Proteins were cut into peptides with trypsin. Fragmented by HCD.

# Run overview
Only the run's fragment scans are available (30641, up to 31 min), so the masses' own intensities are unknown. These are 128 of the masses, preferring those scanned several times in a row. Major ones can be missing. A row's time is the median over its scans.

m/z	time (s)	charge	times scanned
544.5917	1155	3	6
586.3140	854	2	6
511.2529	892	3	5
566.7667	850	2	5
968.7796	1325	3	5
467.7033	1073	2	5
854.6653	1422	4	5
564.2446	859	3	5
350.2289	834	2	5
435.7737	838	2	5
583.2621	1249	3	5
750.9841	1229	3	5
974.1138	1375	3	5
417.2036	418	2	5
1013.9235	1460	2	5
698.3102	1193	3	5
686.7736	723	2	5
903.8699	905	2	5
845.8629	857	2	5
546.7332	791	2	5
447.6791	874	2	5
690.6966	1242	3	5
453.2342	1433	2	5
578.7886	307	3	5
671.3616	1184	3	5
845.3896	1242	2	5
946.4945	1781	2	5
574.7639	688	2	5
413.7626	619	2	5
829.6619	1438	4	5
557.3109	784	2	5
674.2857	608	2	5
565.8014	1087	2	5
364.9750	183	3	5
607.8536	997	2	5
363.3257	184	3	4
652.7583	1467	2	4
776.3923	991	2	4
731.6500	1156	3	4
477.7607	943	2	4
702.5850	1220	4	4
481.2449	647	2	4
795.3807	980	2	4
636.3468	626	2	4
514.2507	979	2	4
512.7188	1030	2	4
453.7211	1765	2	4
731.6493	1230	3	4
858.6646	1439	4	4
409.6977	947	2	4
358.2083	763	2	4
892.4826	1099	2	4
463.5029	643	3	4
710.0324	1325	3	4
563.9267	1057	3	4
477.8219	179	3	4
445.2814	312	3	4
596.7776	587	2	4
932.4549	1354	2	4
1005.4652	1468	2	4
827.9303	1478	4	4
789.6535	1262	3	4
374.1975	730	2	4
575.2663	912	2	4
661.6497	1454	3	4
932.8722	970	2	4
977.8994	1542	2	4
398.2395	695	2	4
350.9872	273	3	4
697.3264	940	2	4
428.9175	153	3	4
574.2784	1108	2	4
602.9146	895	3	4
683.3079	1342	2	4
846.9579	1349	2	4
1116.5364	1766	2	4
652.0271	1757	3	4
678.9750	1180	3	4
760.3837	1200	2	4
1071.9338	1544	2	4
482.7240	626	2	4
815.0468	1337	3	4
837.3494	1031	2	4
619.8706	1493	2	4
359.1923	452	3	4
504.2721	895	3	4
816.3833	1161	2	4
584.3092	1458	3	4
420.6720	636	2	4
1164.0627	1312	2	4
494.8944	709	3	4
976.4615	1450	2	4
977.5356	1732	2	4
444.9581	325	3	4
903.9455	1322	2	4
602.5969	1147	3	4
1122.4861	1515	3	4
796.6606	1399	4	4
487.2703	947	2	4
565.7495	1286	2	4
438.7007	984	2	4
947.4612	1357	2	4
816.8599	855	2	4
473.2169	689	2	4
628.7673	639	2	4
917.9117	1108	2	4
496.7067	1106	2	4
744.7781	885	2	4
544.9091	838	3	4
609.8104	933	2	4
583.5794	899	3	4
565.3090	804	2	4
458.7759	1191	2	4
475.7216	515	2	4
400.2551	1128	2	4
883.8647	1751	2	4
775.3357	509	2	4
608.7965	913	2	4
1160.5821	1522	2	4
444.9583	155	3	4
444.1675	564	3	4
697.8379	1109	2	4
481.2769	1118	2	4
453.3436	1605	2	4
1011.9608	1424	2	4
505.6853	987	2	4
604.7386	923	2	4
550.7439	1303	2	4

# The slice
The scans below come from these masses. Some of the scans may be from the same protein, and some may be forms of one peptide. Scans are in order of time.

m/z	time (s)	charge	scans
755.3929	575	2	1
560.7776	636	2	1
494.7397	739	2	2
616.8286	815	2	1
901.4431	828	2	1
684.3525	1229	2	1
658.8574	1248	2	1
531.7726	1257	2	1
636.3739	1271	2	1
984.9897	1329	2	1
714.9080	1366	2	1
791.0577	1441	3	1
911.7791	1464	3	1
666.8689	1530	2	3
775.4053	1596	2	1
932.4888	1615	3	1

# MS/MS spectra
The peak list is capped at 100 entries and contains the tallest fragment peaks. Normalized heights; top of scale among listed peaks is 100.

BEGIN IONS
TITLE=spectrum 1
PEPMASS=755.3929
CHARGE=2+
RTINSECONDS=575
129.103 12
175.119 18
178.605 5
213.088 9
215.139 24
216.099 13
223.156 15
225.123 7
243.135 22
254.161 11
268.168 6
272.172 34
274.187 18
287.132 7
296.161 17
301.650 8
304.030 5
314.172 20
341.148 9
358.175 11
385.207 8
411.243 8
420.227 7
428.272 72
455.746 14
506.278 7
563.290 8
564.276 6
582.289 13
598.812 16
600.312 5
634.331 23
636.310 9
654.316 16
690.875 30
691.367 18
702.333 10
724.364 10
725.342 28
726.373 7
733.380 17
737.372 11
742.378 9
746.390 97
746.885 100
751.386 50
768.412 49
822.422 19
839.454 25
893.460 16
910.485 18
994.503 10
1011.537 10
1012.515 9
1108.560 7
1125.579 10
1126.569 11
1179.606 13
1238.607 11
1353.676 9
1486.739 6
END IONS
Peak identities:
175.119 → y1
215.139 → a2
216.099 → NT internal
225.123 → b2-H2O
243.135 → b2
254.161 → y2-H2O
272.172 → y2
296.161 → b3-H2O
314.172 → b3
341.148 → PAGD internal
358.175 → AANT internal
385.207 → b4
411.243 → y3-NH3
420.227 → y8++
428.272 → y3
455.746 → y9++
506.278 → y10++
563.290 → y11++
582.289 → b6-H2O
598.812 → y12++
600.312 → y5
634.331 → y13++
654.316 → b7-NH3
690.875 → y14++
724.364 → b8-H2O
725.342 → b8-NH3
742.378 → b8
746.390 → precursor-H2O++
746.885 → precursor-NH3++
751.386 → y7-NH3
768.412 → y7
822.422 → y8-NH3
839.454 → y8
893.460 → y9-NH3
910.485 → y9
994.503 → y10-NH3
1011.537 → y10
1108.560 → y11-NH3
1125.579 → y11
1179.606 → y12-NH3
1238.607 → b13
ID: ELAANTAAPAGDRPR
Confidence: very high, 99%

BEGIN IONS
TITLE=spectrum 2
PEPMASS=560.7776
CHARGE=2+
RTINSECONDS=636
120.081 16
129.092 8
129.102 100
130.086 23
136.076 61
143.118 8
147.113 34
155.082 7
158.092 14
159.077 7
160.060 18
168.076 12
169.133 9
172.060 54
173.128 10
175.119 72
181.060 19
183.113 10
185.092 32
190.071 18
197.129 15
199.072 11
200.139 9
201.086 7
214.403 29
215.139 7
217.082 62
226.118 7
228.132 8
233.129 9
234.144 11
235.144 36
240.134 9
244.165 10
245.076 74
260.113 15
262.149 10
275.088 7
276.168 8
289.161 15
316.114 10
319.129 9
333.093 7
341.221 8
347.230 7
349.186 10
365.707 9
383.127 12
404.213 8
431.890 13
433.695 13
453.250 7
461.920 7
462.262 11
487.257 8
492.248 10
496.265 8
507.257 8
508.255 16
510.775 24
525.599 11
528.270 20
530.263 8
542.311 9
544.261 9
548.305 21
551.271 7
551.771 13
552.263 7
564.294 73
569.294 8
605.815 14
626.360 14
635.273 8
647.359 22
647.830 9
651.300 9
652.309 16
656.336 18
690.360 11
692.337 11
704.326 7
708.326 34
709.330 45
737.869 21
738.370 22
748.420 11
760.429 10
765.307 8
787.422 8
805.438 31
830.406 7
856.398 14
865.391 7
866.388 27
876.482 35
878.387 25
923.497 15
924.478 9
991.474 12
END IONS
Peak identities:
129.102 → y1-H2O
130.086 → y1-NH3
147.113 → y1
217.082 → a2
234.144 → y2
245.076 → b2
316.114 → b3
347.230 → y3
365.707 → y7-H2O++
548.305 → y5
551.771 → precursor-H2O++
552.263 → precursor-NH3++
748.420 → y7
787.422 → y8-H2O
805.438 → y8
876.482 → y9
ID: DEAGTVSNISK
Confidence: very high, 99%

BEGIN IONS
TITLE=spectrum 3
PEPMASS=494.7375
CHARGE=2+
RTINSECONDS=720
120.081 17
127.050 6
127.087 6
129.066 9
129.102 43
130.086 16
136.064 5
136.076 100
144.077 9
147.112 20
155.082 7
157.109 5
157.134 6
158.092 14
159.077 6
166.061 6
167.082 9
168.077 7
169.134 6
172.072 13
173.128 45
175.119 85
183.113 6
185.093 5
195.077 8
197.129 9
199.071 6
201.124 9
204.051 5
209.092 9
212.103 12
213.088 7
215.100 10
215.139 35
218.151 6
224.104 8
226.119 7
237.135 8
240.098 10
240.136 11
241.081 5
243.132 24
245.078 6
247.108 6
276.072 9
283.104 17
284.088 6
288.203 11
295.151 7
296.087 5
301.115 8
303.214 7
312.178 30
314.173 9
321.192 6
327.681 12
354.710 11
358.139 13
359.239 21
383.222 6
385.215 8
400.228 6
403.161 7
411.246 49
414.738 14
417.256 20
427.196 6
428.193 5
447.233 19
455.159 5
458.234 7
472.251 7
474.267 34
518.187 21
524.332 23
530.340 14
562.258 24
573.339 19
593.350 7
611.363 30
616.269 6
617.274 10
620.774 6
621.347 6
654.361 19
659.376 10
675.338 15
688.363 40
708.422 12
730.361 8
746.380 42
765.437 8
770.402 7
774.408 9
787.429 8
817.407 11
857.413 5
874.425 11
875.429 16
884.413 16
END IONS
Peak identities:
144.077 → a2
157.109 → y1-H2O
158.092 → y1-NH3
172.072 → b2
175.119 → y1
283.104 → b3-H2O
284.088 → b3-NH3
288.203 → y2
301.115 → b3
359.239 → y3
474.267 → y4
573.339 → y5
688.363 → y6
817.407 → y7
874.425 → y8
ID: NGEDVDALR
Confidence: very high, 99%

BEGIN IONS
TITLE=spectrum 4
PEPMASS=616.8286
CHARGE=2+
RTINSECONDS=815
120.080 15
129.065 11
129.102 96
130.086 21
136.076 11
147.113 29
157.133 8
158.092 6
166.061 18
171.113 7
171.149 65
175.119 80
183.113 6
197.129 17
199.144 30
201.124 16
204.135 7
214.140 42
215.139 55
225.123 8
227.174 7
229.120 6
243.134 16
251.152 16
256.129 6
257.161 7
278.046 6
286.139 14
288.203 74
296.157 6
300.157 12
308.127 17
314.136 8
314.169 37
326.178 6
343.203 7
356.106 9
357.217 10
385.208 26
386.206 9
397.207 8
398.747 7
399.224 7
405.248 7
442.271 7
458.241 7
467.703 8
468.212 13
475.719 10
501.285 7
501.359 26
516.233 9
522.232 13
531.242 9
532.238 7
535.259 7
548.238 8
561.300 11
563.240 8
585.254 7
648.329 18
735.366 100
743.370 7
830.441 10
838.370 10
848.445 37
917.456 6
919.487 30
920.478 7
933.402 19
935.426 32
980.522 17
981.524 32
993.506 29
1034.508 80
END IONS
Peak identities:
158.092 → y1-NH3
171.149 → a2
175.119 → y1
199.144 → b2
286.139 → VDA internal
296.157 → b3-H2O
300.157 → DAI internal
314.169 → b3
385.208 → b4
399.224 → VDAI internal
561.300 → y5
648.329 → y6
735.366 → y7
830.441 → y8-H2O
848.445 → y8
919.487 → y9
1034.508 → y10
ID: VVDAISSTAVDR
Confidence: very high, 99%

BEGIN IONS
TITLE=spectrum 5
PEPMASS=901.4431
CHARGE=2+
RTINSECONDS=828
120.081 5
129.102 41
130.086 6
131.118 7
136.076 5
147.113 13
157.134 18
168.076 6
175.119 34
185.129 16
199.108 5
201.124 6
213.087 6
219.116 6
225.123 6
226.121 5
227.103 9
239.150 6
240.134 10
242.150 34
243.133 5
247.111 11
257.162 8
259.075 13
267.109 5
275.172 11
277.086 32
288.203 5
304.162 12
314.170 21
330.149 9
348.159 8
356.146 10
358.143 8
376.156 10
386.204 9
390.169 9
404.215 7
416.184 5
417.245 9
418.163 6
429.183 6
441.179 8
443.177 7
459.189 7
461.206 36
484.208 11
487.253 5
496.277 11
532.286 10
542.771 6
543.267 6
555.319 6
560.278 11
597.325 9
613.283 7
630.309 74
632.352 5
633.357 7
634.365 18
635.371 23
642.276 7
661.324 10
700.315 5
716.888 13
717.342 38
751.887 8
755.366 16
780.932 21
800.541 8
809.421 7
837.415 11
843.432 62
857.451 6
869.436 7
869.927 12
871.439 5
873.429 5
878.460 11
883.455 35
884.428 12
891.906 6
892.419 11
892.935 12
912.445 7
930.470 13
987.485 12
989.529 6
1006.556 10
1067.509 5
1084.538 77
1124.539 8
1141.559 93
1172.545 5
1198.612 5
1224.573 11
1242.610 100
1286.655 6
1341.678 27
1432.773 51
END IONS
Peak identities:
157.134 → a2
175.119 → y1
185.129 → b2
201.124 → VT internal
219.116 → M[Oxidation]V-CO internal
225.123 → IE-H2O internal
243.133 → IE internal
247.111 → M[Oxidation]V internal
259.075 → EM[Oxidation]-H2O internal
277.086 → EM[Oxidation] internal
304.162 → y2
314.170 → b3
330.149 → M[Oxidation]VT-H2O internal
348.159 → M[Oxidation]VT internal
358.143 → EM[Oxidation]V-H2O internal
376.156 → EM[Oxidation]V internal
390.169 → IEM[Oxidation] internal
417.245 → y3
461.206 → b4
496.277 → b5-CH4SO
542.771 → y10++
560.278 → b5
597.325 → b6-CH4SO
661.324 → b6
843.432 → y7
869.436 → precursor-CH4SO++
892.935 → precursor-NH3++
912.445 → y8-H2O
930.470 → y8
987.485 → y9
1067.509 → y10-NH3
1084.538 → y10
1124.539 → y11-NH3
1141.559 → y11
1242.610 → y12
1341.678 → y13
ID: AIEM[Oxidation]VTGPGSPNNTIER
Confidence: very high, 99%

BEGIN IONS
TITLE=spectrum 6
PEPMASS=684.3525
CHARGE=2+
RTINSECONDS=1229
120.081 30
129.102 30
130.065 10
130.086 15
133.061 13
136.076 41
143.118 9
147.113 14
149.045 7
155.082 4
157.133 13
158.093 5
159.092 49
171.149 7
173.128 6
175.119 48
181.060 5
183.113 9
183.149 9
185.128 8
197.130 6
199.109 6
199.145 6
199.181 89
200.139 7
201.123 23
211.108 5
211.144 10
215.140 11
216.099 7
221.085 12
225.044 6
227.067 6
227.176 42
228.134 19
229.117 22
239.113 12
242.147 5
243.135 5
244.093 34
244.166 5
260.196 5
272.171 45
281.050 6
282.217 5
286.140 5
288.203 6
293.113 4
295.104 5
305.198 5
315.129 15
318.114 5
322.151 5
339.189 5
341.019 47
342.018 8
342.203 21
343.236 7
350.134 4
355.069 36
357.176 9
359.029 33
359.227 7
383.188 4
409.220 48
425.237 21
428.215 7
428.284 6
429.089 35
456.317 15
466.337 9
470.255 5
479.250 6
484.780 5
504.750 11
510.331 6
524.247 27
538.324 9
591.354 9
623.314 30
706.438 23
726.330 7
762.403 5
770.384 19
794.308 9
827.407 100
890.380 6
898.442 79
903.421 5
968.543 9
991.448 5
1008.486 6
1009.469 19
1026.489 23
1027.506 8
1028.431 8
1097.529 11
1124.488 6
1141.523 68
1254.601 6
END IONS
Peak identities:
120.081 → immonium F
136.076 → immonium Y
158.093 → y1-NH3
175.119 → y1
199.181 → a2
201.123 → LD-CO internal
216.099 → DQ-CO internal
227.176 → b2
229.117 → LD internal
244.093 → DQ internal
286.140 → VDA internal
315.129 → DQA internal
342.203 → b3
350.134 → DAY internal
357.176 → LDQ internal
409.220 → y3
428.215 → LDQA internal
504.750 → y9-H2O++
524.247 → y4
623.314 → y5
770.384 → y6
827.407 → y7
898.442 → y8
1008.486 → y9-H2O
1009.469 → y9-NH3
1141.523 → y10
1254.601 → y11
ID: LLDQAGFVDAYR
Confidence: very high, 99%

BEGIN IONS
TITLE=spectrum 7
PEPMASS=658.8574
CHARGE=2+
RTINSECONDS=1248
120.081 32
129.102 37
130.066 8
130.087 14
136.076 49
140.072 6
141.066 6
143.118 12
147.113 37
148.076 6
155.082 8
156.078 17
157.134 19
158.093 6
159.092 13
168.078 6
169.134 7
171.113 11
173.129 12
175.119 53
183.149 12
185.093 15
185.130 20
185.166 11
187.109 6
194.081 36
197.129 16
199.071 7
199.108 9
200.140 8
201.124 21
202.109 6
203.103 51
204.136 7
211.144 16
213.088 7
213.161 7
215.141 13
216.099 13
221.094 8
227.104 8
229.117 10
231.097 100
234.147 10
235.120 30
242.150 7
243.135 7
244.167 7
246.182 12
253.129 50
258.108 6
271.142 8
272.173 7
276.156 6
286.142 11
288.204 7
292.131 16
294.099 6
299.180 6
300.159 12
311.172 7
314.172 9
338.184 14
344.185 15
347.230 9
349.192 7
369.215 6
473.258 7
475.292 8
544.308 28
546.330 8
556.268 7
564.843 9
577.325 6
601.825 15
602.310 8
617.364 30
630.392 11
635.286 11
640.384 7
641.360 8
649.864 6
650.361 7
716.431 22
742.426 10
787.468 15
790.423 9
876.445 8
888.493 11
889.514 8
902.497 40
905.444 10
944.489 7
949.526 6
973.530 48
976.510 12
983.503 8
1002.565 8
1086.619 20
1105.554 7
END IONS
Peak identities:
129.102 → y1-H2O
130.087 → y1-NH3
147.113 → y1
203.103 → a2
213.088 → b2-H2O
231.097 → b2
234.147 → y2
242.150 → AVA internal
258.108 → ADA internal
271.142 → AAQ internal
286.142 → DAV internal
300.159 → IAD internal
314.172 → EIA internal
344.185 → b3
347.230 → y3
475.292 → y4
546.330 → y5
617.364 → y6
649.864 → precursor-H2O++
650.361 → precursor-H2O++ iso1
716.431 → y7
787.468 → y8
902.497 → y9
973.530 → y10
1086.619 → y11
ID: TEIADAVAAQLSK
Confidence: very high, 99%

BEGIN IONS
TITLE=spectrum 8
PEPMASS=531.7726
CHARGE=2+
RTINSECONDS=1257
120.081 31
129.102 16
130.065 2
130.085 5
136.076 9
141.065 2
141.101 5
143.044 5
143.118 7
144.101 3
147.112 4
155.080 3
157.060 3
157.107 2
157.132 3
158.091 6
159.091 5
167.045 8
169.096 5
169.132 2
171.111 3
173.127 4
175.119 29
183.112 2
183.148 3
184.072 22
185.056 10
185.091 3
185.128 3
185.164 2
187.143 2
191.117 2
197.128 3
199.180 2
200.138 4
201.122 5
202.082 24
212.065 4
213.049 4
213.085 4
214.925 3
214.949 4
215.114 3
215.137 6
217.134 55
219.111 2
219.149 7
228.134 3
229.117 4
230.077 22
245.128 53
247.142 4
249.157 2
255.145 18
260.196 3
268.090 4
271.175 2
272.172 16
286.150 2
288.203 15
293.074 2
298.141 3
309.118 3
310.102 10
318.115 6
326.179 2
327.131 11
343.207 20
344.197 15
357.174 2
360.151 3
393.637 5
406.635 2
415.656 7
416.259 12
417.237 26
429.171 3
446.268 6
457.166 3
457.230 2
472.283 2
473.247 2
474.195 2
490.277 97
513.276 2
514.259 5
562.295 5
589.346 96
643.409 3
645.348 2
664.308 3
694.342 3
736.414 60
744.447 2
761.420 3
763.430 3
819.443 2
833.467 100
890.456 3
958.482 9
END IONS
Peak identities:
120.081 → immonium F
141.101 → AP-CO internal
157.107 → y1-H2O
158.091 → y1-NH3
169.096 → AP internal
175.119 → y1
185.091 → DP-CO internal
191.117 → FA-CO internal
202.082 → a2
212.065 → b2-H2O
213.049 → b2-NH3
213.085 → DP internal
217.134 → PF-CO internal
219.111 → FA internal
219.149 → FV-CO internal
230.077 → b2
245.128 → PF internal
247.142 → FV internal
255.145 → y2-NH3
272.172 → y2
309.118 → b3-H2O
310.102 → b3-NH3
326.179 → y3-NH3
327.131 → b3
343.207 → y3
344.197 → PFV internal
417.237 → y7++
473.247 → y4-NH3
474.195 → b4
490.277 → y4
589.346 → y5
736.414 → y6
833.467 → y7
ID: NDPFVFAPR
Confidence: very high, 99%

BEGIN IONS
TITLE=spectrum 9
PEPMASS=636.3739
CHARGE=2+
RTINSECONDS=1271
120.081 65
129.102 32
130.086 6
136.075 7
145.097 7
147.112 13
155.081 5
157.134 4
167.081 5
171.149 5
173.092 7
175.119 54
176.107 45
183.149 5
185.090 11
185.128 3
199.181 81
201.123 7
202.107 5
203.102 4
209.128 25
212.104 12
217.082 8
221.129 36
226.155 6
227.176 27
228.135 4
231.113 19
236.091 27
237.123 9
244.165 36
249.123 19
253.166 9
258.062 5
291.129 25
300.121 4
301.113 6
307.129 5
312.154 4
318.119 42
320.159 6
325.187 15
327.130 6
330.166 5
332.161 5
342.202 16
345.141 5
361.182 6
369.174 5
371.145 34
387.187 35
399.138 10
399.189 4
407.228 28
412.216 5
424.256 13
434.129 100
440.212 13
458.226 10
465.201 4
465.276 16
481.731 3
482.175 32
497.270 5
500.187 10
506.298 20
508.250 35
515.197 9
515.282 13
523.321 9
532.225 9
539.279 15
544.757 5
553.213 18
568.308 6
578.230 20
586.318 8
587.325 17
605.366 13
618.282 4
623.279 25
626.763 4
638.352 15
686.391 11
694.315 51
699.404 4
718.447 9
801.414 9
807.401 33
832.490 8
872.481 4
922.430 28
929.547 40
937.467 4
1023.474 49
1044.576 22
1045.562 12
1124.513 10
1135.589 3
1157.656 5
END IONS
Peak identities:
129.102 → y1-H2O
130.086 → y1-NH3
136.075 → immonium Y
147.112 → y1
199.181 → a2
226.155 → y2-H2O
227.176 → b2
244.165 → y2
325.187 → PNL internal
327.130 → DPN internal
342.202 → b3
407.228 → y3
424.256 → PNLV internal
440.212 → LDPN internal
465.276 → y8++
506.298 → y4
523.321 → PNLVV internal
605.366 → y5
686.391 → PNLVVY internal
718.447 → y6
832.490 → y7
929.547 → y8
1044.576 → y9
1157.656 → y10
ID: LLDPNLVVYPK selected as M+1
Confidence: very high, 99%

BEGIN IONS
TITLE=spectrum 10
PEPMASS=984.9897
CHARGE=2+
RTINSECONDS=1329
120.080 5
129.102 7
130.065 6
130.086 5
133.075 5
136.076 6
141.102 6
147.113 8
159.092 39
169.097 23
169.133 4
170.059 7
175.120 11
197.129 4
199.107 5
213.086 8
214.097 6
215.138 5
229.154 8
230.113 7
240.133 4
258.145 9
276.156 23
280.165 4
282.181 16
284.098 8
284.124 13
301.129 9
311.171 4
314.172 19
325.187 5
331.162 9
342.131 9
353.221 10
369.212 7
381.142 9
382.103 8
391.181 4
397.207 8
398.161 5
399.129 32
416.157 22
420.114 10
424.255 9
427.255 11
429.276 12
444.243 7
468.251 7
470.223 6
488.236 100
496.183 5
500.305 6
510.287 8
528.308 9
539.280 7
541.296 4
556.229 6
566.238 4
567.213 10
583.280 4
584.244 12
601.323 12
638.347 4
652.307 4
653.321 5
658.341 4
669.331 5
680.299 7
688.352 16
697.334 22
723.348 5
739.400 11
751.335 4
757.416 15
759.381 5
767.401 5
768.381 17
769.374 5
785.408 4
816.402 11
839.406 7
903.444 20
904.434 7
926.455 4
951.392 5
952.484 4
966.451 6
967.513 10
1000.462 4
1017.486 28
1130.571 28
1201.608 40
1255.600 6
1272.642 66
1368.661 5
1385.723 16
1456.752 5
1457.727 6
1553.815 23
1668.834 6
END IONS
Peak identities:
129.102 → y1-H2O
130.086 → y1-NH3
141.102 → PA-CO internal
147.113 → y1
159.092 → immonium W
169.097 → PA internal
213.086 → DP internal
258.145 → y2-H2O
276.156 → y2
282.181 → PAI internal
284.098 → b2-NH3
284.124 → DPA internal
301.129 → b2
342.131 → PDE internal
353.221 → PAIA internal
369.212 → ASLP internal
391.181 → y3
397.207 → DPAI internal
399.129 → b3-NH3
416.157 → b3
424.255 → PAIAA internal
470.223 → y4-H2O
488.236 → y4
496.183 → b4-NH3
566.238 → b5-H2O
567.213 → b5-NH3
584.244 → b5
601.323 → y5
669.331 → a6
680.299 → b6-NH3
688.352 → y6
697.334 → b6
751.335 → b7-NH3
759.381 → y7
816.402 → y8
839.406 → b8
903.444 → y9
952.484 → b9
1000.462 → y10-NH3
1017.486 → y10
1130.571 → y11
1201.608 → y12
1255.600 → y13-NH3
1272.642 → y13
1368.661 → b14
1385.723 → y14
1456.752 → y15
1553.815 → y16
1668.834 → y17
ID: WNDPAIAALNSGASLPDEK
Confidence: very high, 99%

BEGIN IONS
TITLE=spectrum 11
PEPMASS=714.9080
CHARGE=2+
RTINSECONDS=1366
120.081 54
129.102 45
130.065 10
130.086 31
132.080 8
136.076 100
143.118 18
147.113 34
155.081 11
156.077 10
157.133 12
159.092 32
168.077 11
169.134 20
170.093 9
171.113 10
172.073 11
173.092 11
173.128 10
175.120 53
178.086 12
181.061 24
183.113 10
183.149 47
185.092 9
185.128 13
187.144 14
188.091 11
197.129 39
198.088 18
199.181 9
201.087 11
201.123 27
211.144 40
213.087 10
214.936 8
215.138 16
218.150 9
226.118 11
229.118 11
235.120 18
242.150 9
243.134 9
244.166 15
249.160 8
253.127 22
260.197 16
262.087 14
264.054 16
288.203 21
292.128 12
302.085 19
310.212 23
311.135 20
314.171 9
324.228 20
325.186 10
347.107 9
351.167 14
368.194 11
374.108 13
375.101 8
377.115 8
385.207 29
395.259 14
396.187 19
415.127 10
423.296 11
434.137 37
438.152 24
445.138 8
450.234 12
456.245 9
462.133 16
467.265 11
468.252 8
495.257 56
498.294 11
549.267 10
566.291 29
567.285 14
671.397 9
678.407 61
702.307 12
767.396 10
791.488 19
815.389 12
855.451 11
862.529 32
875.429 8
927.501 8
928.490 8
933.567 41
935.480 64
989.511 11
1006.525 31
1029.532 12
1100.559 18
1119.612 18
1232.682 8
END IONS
Peak identities:
120.081 → immonium F
129.102 → y1-H2O
130.086 → y1-NH3
147.113 → y1
169.134 → a2
197.129 → b2
226.118 → APG internal
310.212 → b3
324.228 → PII internal
423.296 → b4
468.252 → y9++
495.257 → y10-NH3++
549.267 → y5-H2O
567.285 → y5
862.529 → b9
933.567 → b10
935.480 → y9
989.511 → y10-NH3
1006.525 → y10
1119.612 → y11
1232.682 → y12
ID: VPIIAPGTIASFDK
Confidence: very high, 99%

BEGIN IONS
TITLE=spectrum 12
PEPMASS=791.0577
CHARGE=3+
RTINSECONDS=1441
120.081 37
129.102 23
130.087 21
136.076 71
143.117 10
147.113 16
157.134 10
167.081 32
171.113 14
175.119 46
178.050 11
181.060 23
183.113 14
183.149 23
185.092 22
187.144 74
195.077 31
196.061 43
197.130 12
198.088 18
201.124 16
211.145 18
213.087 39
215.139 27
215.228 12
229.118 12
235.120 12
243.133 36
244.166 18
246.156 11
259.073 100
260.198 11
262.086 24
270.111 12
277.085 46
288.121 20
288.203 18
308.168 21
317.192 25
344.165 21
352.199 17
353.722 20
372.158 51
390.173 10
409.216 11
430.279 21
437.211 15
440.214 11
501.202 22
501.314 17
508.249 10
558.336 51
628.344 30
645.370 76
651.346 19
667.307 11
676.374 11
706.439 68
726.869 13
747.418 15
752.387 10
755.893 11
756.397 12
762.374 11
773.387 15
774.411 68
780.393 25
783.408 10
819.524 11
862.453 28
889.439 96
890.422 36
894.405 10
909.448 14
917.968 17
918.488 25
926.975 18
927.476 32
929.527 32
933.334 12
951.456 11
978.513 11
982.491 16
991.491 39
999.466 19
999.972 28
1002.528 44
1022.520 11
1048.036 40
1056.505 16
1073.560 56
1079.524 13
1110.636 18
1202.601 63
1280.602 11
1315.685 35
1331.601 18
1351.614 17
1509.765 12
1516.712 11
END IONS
Peak identities:
143.117 → LG-CO internal
171.113 → LG internal
175.119 → y1
187.144 → TL-CO internal
197.130 → TL-H2O internal
201.124 → LD-CO internal
213.087 → b2-CH4SO
215.139 → TL internal
229.118 → LD internal
243.133 → LE internal
246.156 → y2
259.073 → b2-H2O
277.085 → b2
317.192 → y3
372.158 → b3-H2O
390.173 → b3
409.216 → TLGH internal
430.279 → y4
437.211 → GHLE internal
501.202 → b4-H2O
501.314 → y5
558.336 → y6
628.344 → y7-NH3
645.370 → y7
726.869 → y14++
756.397 → y8-H2O
774.411 → y8
862.453 → y17++
889.439 → y9
917.968 → y18-H2O++
926.975 → y18++
927.476 → y18++ iso1
982.491 → y19-H2O++
991.491 → y19++
1002.528 → y10
1048.036 → y20++
1073.560 → y11
1202.601 → y12
1315.685 → y13
1351.614 → b12-H2O
1509.765 → y15
ID: EM[Oxidation]LEETLGHLEALDESGALAAR
Confidence: high, 90%

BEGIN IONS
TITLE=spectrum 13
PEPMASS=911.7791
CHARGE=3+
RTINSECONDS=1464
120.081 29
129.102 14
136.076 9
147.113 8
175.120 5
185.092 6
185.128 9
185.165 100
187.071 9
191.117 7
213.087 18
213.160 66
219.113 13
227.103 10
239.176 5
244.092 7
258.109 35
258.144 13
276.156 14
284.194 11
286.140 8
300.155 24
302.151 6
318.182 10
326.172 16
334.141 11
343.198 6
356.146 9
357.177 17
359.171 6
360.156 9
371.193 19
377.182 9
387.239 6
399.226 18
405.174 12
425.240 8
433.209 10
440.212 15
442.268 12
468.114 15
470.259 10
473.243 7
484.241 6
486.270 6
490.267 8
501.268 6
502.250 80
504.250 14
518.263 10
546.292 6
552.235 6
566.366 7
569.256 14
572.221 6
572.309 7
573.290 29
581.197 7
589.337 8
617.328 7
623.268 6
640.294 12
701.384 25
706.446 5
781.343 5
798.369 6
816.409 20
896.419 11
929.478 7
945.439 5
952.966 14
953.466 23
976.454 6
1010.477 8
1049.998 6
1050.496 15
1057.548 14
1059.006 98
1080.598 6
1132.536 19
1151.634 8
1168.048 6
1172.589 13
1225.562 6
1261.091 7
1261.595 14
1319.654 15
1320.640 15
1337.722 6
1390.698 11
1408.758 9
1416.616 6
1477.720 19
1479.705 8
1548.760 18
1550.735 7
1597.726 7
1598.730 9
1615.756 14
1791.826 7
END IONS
Peak identities:
120.081 → immonium F
129.102 → y1-H2O
147.113 → y1
185.092 → PD-CO internal
185.128 → LA internal
185.165 → a2
187.071 → AD internal
191.117 → AF-CO internal
213.087 → PD internal
213.160 → b2
219.113 → AF internal
227.103 → PE internal
244.092 → NE internal
258.109 → ADA internal
258.144 → y2-H2O
276.156 → y2
284.194 → b3
300.155 → LAD internal
326.172 → PDL internal
334.141 → DAF internal
356.146 → PEE internal
357.177 → LNE internal
360.156 → FPD internal
371.193 → LADA internal
377.182 → ASAF internal
399.226 → b4
405.174 → ADAF internal
440.212 → PDLN internal
442.268 → a5
470.259 → b5
484.241 → y4-H2O
502.250 → y4
569.256 → PDLNE internal
573.290 → y5
589.337 → a6
617.328 → b6
640.294 → PDLNEA internal
701.384 → y6
816.409 → y7
896.419 → y16++
929.478 → y8
952.966 → y17++
953.466 → y17++ iso1
1010.477 → y18++
1049.998 → y19-H2O++
1050.496 → y19-NH3++
1057.548 → y9
1059.006 → y19++
1132.536 → y20++
1168.048 → y21++
1172.589 → y10
1225.562 → y22++
1261.091 → y23++
1261.595 → y23++ iso1
1319.654 → y11
1390.698 → y12
1477.720 → y13
1548.760 → y14
1791.826 → y16
ID: VLADAFPDLNEASAFDQIDKAPEEK
Confidence: very high, 99%

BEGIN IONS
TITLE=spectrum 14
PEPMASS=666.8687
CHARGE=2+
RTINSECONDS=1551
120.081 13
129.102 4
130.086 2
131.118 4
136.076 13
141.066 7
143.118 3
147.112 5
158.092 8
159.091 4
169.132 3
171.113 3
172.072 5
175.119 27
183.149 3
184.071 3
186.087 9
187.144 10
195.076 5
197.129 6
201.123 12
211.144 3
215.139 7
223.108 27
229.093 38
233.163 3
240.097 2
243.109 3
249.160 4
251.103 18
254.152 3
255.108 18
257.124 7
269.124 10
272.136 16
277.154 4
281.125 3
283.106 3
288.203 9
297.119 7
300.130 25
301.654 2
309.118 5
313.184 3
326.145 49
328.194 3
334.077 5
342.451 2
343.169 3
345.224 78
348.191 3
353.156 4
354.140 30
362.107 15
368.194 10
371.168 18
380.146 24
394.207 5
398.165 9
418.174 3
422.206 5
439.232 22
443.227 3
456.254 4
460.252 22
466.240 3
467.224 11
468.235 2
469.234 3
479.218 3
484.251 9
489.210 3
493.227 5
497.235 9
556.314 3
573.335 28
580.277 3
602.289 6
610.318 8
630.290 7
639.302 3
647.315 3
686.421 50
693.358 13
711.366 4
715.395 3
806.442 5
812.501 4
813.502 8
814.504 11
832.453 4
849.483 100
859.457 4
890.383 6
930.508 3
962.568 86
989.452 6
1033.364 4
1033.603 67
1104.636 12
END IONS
Peak identities:
136.076 → immonium Y
143.118 → GL-CO internal
158.092 → y1-NH3
171.113 → GL internal
172.072 → GN internal
175.119 → y1
186.087 → NA internal
229.093 → b3
243.109 → GNA internal
249.160 → LY-CO internal
257.124 → NAA internal
272.136 → a4
277.154 → LY internal
283.106 → b4-NH3
288.203 → y2
300.130 → b4
328.194 → y3-NH3
345.224 → y3
348.191 → ALY internal
353.156 → b5-H2O
354.140 → b5-NH3
371.168 → b5
443.227 → y4-NH3
456.254 → a6
460.252 → y4
466.240 → b6-H2O
467.224 → b6-NH3
484.251 → b6
556.314 → y5-NH3
573.335 → y5
630.290 → b7-NH3
647.315 → b7
686.421 → y6
832.453 → y7-NH3
849.483 → y7
962.568 → y8
1033.603 → y9
1104.636 → y10
ID: GGNAALYLLDGLR
Confidence: very high, 99%

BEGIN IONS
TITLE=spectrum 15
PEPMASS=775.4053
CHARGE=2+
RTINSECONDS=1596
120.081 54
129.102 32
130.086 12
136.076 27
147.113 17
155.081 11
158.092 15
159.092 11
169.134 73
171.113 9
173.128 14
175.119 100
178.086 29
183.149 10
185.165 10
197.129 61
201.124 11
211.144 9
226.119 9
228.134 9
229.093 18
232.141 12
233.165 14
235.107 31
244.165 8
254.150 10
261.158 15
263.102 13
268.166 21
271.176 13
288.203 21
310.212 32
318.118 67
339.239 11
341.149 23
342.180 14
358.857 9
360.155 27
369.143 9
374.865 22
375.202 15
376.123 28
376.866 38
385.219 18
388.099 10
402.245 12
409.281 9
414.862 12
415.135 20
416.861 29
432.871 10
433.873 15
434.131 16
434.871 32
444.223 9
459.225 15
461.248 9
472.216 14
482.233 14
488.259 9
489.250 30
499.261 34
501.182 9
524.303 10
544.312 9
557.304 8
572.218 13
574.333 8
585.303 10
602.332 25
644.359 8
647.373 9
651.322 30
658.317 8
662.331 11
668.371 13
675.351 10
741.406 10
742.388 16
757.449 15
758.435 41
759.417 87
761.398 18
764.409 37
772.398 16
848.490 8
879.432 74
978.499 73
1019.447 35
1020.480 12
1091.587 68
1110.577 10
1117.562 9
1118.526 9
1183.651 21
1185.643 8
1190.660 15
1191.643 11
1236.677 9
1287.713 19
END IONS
Peak identities:
120.081 → immonium F
136.076 → immonium Y
158.092 → y1-NH3
175.119 → y1
232.141 → y2
235.107 → a2
263.102 → b2
310.212 → PVL internal
360.155 → b3
409.281 → PVLV internal
459.225 → b4
488.259 → y4
644.359 → y11++
651.322 → y5
764.409 → y6
879.432 → y7
978.499 → y8
1091.587 → y9
1190.660 → y10
1287.713 → y11
ID: DFPVLVDLYQQGR
Confidence: very high, 99%

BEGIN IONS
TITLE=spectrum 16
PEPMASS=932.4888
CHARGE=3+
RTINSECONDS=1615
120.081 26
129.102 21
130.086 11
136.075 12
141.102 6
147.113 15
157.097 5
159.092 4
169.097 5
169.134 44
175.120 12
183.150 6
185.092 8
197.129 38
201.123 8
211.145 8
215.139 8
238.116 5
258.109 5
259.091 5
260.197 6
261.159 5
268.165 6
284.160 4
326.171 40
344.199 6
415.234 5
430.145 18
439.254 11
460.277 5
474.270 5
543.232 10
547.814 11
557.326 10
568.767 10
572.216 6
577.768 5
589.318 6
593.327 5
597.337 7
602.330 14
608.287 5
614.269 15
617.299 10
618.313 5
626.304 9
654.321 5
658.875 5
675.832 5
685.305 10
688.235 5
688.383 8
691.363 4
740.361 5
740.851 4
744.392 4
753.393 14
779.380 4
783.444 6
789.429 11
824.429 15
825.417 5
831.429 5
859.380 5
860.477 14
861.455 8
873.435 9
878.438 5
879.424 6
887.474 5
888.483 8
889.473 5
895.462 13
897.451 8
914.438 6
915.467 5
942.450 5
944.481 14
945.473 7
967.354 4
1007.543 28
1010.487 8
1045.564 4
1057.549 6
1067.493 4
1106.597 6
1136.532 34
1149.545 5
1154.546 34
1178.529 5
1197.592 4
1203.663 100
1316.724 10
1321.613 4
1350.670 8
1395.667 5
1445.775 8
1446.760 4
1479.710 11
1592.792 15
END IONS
Peak identities:
120.081 → immonium F
129.102 → y1-H2O
130.086 → y1-NH3
147.113 → y1
157.097 → SP-CO internal
169.134 → PV-CO internal
183.150 → LP-CO internal
185.092 → SP internal
197.129 → PV internal
201.123 → TV internal
211.145 → LP internal
258.109 → AAD internal
259.091 → EE internal
260.197 → y2
284.160 → SPV internal
326.171 → PVE internal
344.199 → PVF internal
415.234 → PVFA internal
439.254 → PVEL internal
460.277 → y4
568.767 → b13-H2O++
577.768 → b13++
589.318 → y5
593.327 → y11-H2O++
602.330 → y11++
617.299 → b14-H2O++
626.304 → b14++
654.321 → b7
658.875 → y12++
675.832 → b15++
688.383 → y6
740.361 → b16++
753.393 → b8
789.429 → y7
824.429 → b9
860.477 → y8
895.462 → b10
1007.543 → y9
1010.487 → b11
1067.493 → b12
1106.597 → y10
1136.532 → b13-H2O
1154.546 → b13
1203.663 → y11
1316.724 → y12
1350.670 → b15
1445.775 → y13
1479.710 → b16
1592.792 → b17
ID: AGTTVSHVAADGSPVELPVFATVEEAIK
Confidence: very high, 99%

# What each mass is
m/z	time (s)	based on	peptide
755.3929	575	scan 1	ELAANTAAPAGDRPR
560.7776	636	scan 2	DEAGTVSNISK
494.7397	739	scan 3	NGEDVDALR
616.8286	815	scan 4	VVDAISSTAVDR
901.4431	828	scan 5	AIEM[Oxidation]VTGPGSPNNTIER
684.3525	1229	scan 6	LLDQAGFVDAYR
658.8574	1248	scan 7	TEIADAVAAQLSK
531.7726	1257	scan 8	NDPFVFAPR
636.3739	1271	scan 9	LLDPNLVVYPK selected as M+1
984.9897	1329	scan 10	WNDPAIAALNSGASLPDEK
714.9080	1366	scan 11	VPIIAPGTIASFDK
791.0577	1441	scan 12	EM[Oxidation]LEETLGHLEALDESGALAAR
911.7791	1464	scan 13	VLADAFPDLNEASAFDQIDKAPEEK
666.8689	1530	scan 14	GGNAALYLLDGLR
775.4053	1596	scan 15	DFPVLVDLYQQGR
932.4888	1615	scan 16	AGTTVSHVAADGSPVELPVFATVEEAIK